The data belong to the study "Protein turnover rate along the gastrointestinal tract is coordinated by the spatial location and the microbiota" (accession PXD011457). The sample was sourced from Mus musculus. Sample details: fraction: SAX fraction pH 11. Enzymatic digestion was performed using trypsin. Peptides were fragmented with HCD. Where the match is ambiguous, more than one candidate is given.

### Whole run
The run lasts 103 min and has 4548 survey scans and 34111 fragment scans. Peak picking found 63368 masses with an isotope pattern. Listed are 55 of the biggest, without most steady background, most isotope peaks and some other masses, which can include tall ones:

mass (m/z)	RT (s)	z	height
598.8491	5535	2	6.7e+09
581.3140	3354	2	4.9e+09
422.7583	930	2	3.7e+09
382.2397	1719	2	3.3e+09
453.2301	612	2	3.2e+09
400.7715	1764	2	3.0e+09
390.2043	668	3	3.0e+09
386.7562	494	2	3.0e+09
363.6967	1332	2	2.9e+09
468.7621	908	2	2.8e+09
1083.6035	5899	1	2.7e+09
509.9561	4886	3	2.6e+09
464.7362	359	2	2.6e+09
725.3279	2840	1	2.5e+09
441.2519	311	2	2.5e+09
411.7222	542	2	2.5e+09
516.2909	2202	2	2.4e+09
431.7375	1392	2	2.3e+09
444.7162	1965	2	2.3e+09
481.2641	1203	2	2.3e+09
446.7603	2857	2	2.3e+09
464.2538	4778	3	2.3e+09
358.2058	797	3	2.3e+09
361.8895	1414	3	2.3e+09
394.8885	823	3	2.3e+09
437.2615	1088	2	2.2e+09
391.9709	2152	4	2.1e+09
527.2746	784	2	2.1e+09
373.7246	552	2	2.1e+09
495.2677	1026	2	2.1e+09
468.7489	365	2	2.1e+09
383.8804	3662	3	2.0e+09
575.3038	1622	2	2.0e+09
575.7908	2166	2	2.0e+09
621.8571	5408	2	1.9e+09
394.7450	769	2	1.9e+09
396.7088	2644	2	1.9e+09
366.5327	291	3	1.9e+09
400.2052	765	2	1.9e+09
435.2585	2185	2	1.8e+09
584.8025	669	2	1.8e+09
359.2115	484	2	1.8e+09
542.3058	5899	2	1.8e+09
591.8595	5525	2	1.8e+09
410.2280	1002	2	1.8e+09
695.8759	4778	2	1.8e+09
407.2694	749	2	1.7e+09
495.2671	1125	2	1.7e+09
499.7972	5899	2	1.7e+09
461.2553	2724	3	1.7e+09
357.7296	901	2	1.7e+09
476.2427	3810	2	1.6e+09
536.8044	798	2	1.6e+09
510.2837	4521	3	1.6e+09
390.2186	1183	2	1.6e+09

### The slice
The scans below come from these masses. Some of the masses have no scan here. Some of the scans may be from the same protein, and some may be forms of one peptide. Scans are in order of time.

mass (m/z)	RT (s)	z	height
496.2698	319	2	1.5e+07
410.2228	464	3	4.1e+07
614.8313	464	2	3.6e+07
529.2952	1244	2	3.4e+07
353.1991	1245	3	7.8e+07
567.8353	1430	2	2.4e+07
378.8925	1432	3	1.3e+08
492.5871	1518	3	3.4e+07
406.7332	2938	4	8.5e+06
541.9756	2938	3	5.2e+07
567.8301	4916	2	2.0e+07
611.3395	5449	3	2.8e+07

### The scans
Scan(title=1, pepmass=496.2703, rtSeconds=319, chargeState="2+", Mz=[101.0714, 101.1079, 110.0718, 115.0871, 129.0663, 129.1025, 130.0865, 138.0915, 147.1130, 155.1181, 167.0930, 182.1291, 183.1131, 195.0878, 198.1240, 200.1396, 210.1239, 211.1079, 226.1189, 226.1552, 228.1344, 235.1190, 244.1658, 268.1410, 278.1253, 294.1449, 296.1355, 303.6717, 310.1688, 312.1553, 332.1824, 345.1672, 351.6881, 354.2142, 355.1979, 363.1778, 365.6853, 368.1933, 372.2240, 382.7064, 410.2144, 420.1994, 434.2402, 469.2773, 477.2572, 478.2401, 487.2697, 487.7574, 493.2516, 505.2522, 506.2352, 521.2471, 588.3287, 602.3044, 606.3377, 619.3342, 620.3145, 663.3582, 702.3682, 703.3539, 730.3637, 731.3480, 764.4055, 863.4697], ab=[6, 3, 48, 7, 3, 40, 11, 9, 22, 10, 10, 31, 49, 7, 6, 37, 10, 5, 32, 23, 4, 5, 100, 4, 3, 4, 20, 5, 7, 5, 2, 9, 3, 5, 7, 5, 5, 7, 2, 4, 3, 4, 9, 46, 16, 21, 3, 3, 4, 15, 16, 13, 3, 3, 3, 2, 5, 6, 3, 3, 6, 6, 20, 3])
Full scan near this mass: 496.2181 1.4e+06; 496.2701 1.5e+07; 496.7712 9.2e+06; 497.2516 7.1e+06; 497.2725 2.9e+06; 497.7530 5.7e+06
Best match: QVTGHPQPK - firm
From: Myosin XVB (Myo15b, I7HPW8)
Peak annotations:
101.0714,a1
101.1079,K immonium
110.0718,H immonium
129.1025,y1-18
130.0865,y1-17
147.1130,y1
167.0930,int. GH-28
195.0878,int. GH
198.1240,int. PQ-28
200.1396,a2
210.1239,b2-18
211.1079,b2-17
226.1189,int. PQ
226.1552,y2-18
228.1344,b2
235.1190,int. HP
244.1658,y2
278.1253,int. TGH-18
296.1355,int. TGH
303.6717,y5(2+)
312.1553,b3-17
332.1824,y6(2+)
354.2142,y3-18
355.1979,y3-17
363.1778,int. HPQ
365.6853,b7-18(2+)
368.1933,b4-18
372.2240,y3
382.7064,y7(2+)
420.1994,int. GHPQ
469.2773,y4
487.2697,p-18(2+)
487.7574,p-17(2+)
505.2522,b5-18
506.2352,b5-17
602.3044,b6-18
606.3377,y5
620.3145,b6
663.3582,y6
730.3637,b7-18
731.3480,b7-17
764.4055,y7
863.4697,y8

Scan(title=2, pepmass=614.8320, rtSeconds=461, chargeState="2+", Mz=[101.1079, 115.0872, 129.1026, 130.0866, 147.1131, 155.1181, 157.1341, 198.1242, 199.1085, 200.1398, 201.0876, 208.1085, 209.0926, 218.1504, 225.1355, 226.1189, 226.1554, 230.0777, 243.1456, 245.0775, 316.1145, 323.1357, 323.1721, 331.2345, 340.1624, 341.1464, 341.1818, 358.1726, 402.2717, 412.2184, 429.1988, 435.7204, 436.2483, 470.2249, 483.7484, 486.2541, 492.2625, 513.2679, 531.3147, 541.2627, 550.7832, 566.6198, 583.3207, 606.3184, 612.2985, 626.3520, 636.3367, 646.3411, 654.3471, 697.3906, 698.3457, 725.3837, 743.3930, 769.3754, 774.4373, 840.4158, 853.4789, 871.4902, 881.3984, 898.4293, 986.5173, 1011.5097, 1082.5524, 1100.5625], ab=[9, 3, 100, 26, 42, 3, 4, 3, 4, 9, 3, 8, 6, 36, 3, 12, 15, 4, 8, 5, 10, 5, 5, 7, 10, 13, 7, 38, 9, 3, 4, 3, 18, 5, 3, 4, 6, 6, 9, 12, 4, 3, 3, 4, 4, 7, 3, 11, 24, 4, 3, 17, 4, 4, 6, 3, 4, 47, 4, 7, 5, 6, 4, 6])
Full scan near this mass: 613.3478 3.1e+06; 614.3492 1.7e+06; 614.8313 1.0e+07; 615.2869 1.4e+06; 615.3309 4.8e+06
Best match: KNDPKDEALAK - firm
From: Myosin XVB (Myo15b, I7HPW8)
Peak annotations:
101.1079,a1
129.1026,y1-18
130.0866,y1-17
147.1131,y1
200.1398,y2-18
201.0876,int. EA
218.1504,y2
225.1355,b2-18
226.1189,b2-17
226.1554,int. PK
230.0777,int. ND
243.1456,b2
245.0775,int. DE
316.1145,int. DEA
331.2345,y3
340.1624,b3-18
341.1464,b3-17
341.1818,int. DPK
358.1726,b3
402.2717,y4
429.1988,int. DEAL
436.2483,y8(2+)
470.2249,int. PKDE
531.3147,y5
541.2627,int. PKDEA
550.7832,y10(2+)
583.3207,b5
606.3184,p-17(2+)
646.3411,y6
654.3471,int. PKDEAL
698.3457,b6
774.4373,y7
853.4789,y8-18
871.4902,y8
881.3984,b8-17
898.4293,b8
986.5173,y9
1011.5097,b9
1082.5524,b10
1100.5625,y10

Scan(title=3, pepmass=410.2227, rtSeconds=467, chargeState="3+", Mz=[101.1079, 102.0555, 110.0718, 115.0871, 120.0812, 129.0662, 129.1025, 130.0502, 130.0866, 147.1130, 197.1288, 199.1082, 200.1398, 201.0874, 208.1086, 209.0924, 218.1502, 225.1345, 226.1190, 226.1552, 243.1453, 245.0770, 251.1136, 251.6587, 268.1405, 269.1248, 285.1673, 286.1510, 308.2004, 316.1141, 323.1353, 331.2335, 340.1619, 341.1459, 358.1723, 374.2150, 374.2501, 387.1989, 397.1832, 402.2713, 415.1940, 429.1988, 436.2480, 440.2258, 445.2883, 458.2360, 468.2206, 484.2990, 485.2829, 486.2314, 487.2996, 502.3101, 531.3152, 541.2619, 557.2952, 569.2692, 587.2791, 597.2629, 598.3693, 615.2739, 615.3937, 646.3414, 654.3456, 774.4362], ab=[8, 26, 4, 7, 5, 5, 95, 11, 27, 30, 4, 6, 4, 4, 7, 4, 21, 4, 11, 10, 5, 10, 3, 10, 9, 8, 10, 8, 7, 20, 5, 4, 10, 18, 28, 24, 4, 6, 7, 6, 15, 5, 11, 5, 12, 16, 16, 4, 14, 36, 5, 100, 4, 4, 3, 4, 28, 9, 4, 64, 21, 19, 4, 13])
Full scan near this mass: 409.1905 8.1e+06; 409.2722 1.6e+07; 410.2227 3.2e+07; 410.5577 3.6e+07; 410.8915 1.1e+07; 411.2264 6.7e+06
The same neutral mass as scan 2, in a different charge state and at about the same time. The peaks in common include scan 2's y1, y2, y3, y4, y5, y6, y7 and y8(2+).
Best match: KNDPKDEALAK - firm
From: Myosin XVB (Myo15b, I7HPW8)
Peak annotations:
101.1079,a1
102.0555,E immonium
129.1025,y1-18
130.0866,y1-17
147.1130,y1
200.1398,y2-18
218.1502,y2
225.1345,b2-18
226.1190,b2-17
243.1453,b2
316.1141,int. DEA
331.2335,y3
340.1619,b3-18
341.1459,b3-17
358.1723,b3
402.2713,y4
429.1988,int. DEAL
436.2480,y8(2+)
531.3152,y5
541.2619,int. PKDEA
646.3414,y6
654.3456,int. PKDEAL
774.4362,y7

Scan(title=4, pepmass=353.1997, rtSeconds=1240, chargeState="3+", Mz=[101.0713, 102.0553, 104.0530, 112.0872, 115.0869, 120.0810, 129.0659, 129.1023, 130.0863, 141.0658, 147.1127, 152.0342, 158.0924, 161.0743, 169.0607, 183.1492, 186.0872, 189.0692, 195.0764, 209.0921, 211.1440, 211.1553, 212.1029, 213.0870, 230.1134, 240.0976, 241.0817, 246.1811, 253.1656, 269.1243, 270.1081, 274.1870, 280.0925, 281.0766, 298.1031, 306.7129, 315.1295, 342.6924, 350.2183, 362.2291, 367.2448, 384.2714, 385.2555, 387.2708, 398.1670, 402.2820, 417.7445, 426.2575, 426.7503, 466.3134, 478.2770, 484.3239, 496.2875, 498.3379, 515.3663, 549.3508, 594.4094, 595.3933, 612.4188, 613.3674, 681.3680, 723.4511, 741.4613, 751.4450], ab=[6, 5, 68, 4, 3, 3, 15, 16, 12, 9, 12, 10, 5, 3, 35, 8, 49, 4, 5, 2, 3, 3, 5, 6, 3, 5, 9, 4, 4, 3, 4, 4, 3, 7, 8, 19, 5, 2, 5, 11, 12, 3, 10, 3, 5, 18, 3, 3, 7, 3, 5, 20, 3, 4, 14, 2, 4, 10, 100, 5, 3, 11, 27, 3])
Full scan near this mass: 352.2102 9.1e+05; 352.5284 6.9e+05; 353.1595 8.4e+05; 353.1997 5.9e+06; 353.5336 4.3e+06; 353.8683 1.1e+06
Best match: MGQEPIRVK - firm
From: Myosin XVB (Myo15b, I7HPW8)
Peak annotations:
101.0713,Q immonium
102.0553,E immonium
104.0530,M immonium
112.0872,R-17 immonium
129.1023,y1-18
130.0863,y1-17
147.1127,y1
158.0924,int. GQ-28
161.0743,a2
183.1492,int. PI-28
186.0872,int. GQ
189.0692,b2
211.1440,int. PI
246.1811,y2
306.7129,y5(2+)
315.1295,int. GQE
362.2291,y6-18(2+)
367.2448,int. PIR
384.2714,y3-18
385.2555,y3-17
402.2820,y3
426.2575,y7-18(2+)
426.7503,y7-17(2+)
466.3134,int. PIRV
496.2875,int. EPIR
498.3379,y4-17
515.3663,y4
595.3933,y5-17
612.4188,y5
723.4511,y6-18
741.4613,y6

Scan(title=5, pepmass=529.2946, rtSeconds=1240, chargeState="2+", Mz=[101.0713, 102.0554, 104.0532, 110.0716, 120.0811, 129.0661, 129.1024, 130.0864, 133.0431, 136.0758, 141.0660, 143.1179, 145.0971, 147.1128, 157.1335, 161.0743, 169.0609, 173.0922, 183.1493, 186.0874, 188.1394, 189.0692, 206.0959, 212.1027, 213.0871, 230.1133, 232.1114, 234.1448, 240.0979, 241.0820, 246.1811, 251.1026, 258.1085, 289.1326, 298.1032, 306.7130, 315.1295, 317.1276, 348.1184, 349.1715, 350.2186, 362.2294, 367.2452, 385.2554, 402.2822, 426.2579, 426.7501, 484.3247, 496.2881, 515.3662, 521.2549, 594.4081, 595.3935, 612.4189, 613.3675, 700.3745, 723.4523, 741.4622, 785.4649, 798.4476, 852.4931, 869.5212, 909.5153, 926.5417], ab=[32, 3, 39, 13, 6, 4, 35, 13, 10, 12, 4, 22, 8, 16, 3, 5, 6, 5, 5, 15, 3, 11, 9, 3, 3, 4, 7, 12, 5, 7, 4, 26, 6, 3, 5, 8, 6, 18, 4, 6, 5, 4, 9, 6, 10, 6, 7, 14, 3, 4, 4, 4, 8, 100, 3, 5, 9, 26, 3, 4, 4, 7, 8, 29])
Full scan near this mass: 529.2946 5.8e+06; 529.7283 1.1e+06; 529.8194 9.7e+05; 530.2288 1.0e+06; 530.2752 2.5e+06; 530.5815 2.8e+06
The same neutral mass as scan 4, at another charge and at about the same time. The peaks in common include scan 4's b2, y1, y2, y3, y4, y5, y5(2+) and y6.
Best match: MGQEPIRVK - firm
From: Myosin XVB (Myo15b, I7HPW8)
Peak annotations:
101.0713,Q immonium
102.0554,E immonium
104.0532,M immonium
129.1024,y1-18
130.0864,y1-17
147.1128,y1
161.0743,a2
186.0874,int. GQ
189.0692,b2
230.1133,int. QE-28
240.0979,int. QE-18
246.1811,y2
258.1085,int. QE
289.1326,a3
306.7130,y5(2+)
315.1295,int. GQE
317.1276,b3
362.2294,y6-18(2+)
367.2452,int. PIR
385.2554,y3-17
402.2822,y3
426.2579,y7-18(2+)
426.7501,y7-17(2+)
496.2881,int. EPIR
515.3662,y4
595.3935,y5-17
612.4189,y5
723.4523,y6-18
741.4622,y6
852.4931,y7-17
869.5212,y7
909.5153,y8-17
926.5417,y8

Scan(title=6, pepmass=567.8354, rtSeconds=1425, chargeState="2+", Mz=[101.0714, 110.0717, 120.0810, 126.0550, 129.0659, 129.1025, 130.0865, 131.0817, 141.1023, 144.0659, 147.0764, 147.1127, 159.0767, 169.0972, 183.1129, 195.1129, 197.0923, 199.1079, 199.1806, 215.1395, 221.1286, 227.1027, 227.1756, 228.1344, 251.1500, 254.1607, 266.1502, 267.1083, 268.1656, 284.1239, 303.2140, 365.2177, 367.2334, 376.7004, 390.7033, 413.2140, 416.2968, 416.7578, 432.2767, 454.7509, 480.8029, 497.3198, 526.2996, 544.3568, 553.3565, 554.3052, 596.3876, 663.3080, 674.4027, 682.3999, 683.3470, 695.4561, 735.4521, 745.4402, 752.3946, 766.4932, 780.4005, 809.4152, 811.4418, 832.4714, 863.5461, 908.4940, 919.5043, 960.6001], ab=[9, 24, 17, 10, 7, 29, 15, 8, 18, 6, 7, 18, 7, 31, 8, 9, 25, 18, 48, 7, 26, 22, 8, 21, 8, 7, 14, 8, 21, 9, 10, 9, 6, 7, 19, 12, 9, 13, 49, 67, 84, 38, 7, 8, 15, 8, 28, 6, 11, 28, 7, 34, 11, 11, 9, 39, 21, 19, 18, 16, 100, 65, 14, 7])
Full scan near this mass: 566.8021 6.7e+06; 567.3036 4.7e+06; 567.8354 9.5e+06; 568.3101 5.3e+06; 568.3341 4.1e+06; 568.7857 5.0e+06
Best match: SSPPAVVPRPK - firm
From: Myosin XVB (Myo15b, I7HPW8)
Peak annotations:
129.1025,y1-18
130.0865,y1-17
147.0764,a2
147.1127,y1
266.1502,int. PPA
268.1656,int. PAV
365.2177,int. PPAV
367.2334,int. PAVV
432.2767,y8(2+)
480.8029,y9(2+)
497.3198,y4
596.3876,y5
695.4561,y6
766.4932,y7
863.5461,y8
960.6001,y9
Likely interfering peptide: LLPEEHLRK, 2+, precursor 567.84. Ions: b2 227.1756, y2 303.2140, y3 416.2968, y4 553.3565, y5 682.3999, y6 811.4418, y7 908.4940

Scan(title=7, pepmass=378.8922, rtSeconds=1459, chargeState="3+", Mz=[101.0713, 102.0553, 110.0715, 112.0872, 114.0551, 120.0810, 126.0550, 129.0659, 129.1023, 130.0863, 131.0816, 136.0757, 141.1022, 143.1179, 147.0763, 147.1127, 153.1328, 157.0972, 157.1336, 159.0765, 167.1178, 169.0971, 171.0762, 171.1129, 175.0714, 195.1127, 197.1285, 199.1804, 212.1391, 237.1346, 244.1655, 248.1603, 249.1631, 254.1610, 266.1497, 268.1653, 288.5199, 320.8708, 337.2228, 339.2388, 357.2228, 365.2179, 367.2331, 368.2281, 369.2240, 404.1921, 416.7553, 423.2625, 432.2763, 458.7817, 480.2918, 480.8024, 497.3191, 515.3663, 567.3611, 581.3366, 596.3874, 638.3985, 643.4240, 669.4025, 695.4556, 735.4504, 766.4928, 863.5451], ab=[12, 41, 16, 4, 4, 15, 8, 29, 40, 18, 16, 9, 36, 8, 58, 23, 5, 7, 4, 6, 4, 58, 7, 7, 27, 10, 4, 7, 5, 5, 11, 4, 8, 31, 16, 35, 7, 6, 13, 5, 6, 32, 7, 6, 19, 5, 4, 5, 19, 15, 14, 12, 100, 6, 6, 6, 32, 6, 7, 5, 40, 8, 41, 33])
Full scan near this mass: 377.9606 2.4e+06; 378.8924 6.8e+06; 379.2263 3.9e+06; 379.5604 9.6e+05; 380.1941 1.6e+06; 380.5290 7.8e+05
Same neutral mass as scan 6, at another charge. Recurring here: scan 6's y1, y4, y5, y6, y7, y8, y8(2+) and y9(2+).
Best match: SSPPAVVPRPK - firm
From: Myosin XVB (Myo15b, I7HPW8)
Peak annotations:
112.0872,R-17 immonium
129.1023,y1-18
130.0863,y1-17
141.1022,int. PA-28
143.1179,int. AV-28
147.0763,a2
147.1127,y1
167.1178,int. PP-28
169.0971,int. PA
171.1129,int. AV
175.0714,b2
195.1127,int. PP
197.1285,int. VP
244.1655,y2
249.1631,y4(2+)
254.1610,int. PR
266.1497,int. PPA
268.1653,int. PAV
288.5199,y8(3+)
320.8708,y9(3+)
365.2179,int. PPAV
367.2331,int. PAVV
432.2763,y8(2+)
480.2918,y4-17
480.8024,y9(2+)
497.3191,y4
596.3874,y5
695.4556,y6
766.4928,y7
863.5451,y8

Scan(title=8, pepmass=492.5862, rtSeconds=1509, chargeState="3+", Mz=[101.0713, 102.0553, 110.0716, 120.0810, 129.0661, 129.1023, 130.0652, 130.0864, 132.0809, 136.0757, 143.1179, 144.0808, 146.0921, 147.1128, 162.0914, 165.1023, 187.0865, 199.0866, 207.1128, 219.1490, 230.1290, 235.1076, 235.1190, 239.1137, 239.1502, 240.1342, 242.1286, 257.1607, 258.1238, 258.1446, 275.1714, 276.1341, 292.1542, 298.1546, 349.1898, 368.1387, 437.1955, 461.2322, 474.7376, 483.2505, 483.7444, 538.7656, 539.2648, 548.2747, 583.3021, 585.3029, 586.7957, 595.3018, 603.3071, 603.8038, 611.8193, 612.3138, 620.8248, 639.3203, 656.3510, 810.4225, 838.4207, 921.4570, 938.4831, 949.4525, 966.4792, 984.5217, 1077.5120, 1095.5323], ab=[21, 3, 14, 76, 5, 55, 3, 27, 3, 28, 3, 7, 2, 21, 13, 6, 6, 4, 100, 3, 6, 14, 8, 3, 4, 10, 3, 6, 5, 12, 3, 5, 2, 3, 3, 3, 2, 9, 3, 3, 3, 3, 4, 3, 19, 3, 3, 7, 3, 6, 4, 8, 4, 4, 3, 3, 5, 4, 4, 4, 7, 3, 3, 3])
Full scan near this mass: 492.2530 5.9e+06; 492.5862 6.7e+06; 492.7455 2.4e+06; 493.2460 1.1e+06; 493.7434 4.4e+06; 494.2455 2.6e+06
Best match: SFQQKRDYFQK via the M+1 peak - firm
From: Myosin XVB (Myo15b, I7HPW8)
Peak annotations:
101.0713,Q immonium
120.0810,F immonium
129.1023,y1-18
130.0864,y1-17
136.0757,Y immonium
147.1128,y1
207.1128,a2
235.1076,b2
257.1607,y2-18
258.1446,y2-17
275.1714,y2
276.1341,int. FQ
585.3029,y4
611.8193,y9-18(2+)
612.3138,y9-17(2+)
620.8248,y9(2+)
838.4207,y6-18
984.5217,y7

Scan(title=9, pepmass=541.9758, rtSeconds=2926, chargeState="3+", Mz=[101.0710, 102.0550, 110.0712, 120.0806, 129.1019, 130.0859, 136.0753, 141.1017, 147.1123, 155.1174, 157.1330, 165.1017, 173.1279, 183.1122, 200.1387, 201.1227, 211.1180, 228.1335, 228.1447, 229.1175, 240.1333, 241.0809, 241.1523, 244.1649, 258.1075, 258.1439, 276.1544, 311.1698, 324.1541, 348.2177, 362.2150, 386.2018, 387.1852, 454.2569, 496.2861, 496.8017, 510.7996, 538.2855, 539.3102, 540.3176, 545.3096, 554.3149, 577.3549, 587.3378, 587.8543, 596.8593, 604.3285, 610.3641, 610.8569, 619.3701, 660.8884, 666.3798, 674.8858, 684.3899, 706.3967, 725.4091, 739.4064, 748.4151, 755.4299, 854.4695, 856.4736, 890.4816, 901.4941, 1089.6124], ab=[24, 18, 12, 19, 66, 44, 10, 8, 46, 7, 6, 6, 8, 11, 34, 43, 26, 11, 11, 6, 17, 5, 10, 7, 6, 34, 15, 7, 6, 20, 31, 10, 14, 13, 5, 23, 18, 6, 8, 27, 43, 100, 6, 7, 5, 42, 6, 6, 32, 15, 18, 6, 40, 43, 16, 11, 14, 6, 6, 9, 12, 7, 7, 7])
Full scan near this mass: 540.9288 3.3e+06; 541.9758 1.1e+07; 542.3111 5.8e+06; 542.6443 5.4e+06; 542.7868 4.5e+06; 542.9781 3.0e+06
Best match: ARPRLEPSLSIQEK - firm
From: Myosin XVB (Myo15b, I7HPW8)
Peak annotations:
101.0710,Q immonium
102.0550,E immonium
129.1019,y1-18
130.0859,y1-17
147.1123,y1
173.1279,int. SL-28
183.1122,int. SL-18
201.1227,int. SL
211.1180,b2-17
228.1447,b2
241.1523,b4(2+)
258.1075,int. QE
258.1439,y2-18
276.1544,y2
362.2150,b6(2+)
386.2018,y3-18
387.1852,y3-17
454.2569,b8(2+)
496.2861,int. PRLE
510.7996,b9(2+)
545.3096,b10-18(2+)
554.3149,b10(2+)
577.3549,b5-17
604.3285,y5
610.8569,b11(2+)
674.8858,b12(2+)
706.3967,b6-17
739.4064,b13(2+)
890.4816,b8-17
901.4941,y8
1089.6124,b10-18

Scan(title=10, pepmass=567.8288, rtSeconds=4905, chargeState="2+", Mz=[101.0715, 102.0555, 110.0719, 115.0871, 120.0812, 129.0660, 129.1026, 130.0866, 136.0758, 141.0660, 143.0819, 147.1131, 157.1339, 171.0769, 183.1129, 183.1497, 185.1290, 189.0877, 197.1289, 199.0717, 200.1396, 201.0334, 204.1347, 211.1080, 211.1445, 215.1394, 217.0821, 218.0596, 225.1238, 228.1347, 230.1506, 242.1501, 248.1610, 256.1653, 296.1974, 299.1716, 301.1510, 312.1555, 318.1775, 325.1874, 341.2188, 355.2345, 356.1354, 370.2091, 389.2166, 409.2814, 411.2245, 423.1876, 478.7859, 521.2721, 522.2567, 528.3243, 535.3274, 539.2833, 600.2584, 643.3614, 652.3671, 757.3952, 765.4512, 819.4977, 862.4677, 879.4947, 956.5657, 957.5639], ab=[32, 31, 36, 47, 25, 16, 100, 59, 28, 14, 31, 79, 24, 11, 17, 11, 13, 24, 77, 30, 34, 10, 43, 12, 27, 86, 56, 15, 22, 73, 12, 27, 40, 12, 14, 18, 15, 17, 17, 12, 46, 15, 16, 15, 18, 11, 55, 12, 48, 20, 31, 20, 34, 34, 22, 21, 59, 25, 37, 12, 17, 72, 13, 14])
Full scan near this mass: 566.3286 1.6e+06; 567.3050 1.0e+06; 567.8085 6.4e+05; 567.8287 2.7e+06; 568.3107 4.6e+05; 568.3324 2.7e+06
Best match: AAINLIQYTK - firm
From: Myosin XVB (Myo15b, I7HPW8)
Peak annotations:
101.0715,Q immonium
115.0871,a2
129.1026,y1-18
130.0866,y1-17
136.0758,Y immonium
143.0819,b2
147.1131,y1
230.1506,y2-18
248.1610,y2
256.1653,b3
299.1716,int. AIN
318.1775,y5-17(2+)
341.2188,int. INL
355.2345,int. LIQ
370.2091,b4
411.2245,y3
521.2721,y4-18
522.2567,y4-17
539.2833,y4
652.3671,y5
765.4512,y6
862.4677,y7-17
879.4947,y7

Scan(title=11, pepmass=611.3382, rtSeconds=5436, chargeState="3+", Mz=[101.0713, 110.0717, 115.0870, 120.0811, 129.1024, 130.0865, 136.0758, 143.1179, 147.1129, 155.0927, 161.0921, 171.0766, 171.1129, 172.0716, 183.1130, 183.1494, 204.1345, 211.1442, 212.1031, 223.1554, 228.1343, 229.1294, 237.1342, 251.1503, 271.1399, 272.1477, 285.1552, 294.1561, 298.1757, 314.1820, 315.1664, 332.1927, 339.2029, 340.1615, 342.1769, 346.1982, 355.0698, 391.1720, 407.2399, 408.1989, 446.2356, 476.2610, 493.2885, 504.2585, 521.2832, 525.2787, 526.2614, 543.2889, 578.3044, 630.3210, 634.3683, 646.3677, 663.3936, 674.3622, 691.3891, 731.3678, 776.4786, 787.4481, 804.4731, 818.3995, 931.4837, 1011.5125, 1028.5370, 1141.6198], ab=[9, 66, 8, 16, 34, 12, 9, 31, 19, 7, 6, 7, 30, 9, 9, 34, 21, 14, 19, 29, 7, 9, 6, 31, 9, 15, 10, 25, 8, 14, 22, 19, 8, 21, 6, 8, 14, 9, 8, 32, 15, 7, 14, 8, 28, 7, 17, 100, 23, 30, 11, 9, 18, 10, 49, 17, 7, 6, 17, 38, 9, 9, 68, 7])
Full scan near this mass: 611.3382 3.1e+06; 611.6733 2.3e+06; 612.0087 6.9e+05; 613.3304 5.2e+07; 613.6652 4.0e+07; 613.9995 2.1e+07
Best match: LGINGVHLPLSTSPNQGK - firm
From: Myosin XVB (Myo15b, I7HPW8)
Peak annotations:
101.0713,Q immonium
110.0717,H immonium
129.1024,y1-18
130.0865,y1-17
143.1179,a2
147.1129,y1
171.1129,b2
172.0716,int. NG
183.1494,int. LP-28
204.1345,y2
211.1442,int. LP
212.1031,int. PN
223.1554,int. HL-28
228.1343,int. IN
237.1342,int. VH
251.1503,int. HL
271.1399,int. NGV
272.1477,y5(2+)
285.1552,int. GIN
294.1561,int. GVH
298.1757,int. PLS
314.1820,y3-18
315.1664,y3-17
332.1927,y3
340.1615,int. PNQ
342.1769,int. GING
346.1982,b7(2+)
407.2399,int. GVHL
408.1989,int. NGVH
446.2356,y4
526.2614,y5-17
543.2889,y5
630.3210,y6
663.3936,a7
674.3622,b7-17
691.3891,b7
731.3678,y7
776.4786,a8
787.4481,b8-17
804.4731,b8
818.3995,y8
931.4837,y9
1011.5125,y10-17
1028.5370,y10
1141.6198,y11

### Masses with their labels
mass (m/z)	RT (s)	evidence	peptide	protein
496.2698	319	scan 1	QVTGHPQPK	Myo15b
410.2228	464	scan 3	KNDPKDEALAK	Myo15b
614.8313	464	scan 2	KNDPKDEALAK	Myo15b
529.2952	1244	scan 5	MGQEPIRVK	Myo15b
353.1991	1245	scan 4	MGQEPIRVK	Myo15b
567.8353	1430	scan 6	SSPPAVVPRPK	Myo15b
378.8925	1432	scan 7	SSPPAVVPRPK	Myo15b
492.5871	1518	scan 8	SFQQKRDYFQK via the M+1 peak	Myo15b
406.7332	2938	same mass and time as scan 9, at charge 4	ARPRLEPSLSIQEK	Myo15b
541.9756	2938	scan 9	ARPRLEPSLSIQEK	Myo15b
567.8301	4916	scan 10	AAINLIQYTK	Myo15b
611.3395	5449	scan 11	LGINGVHLPLSTSPNQGK	Myo15b

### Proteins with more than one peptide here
- Scans 1, 2, 3, 4, 5, 6, 7, 8, 9, 10 and 11: 8 peptides of Myosin XVB (Myo15b, I7HPW8). These scans cover residues 1969-1988, 2123-2176, 2574-2583 and 2650-2658 of its 3033 residues.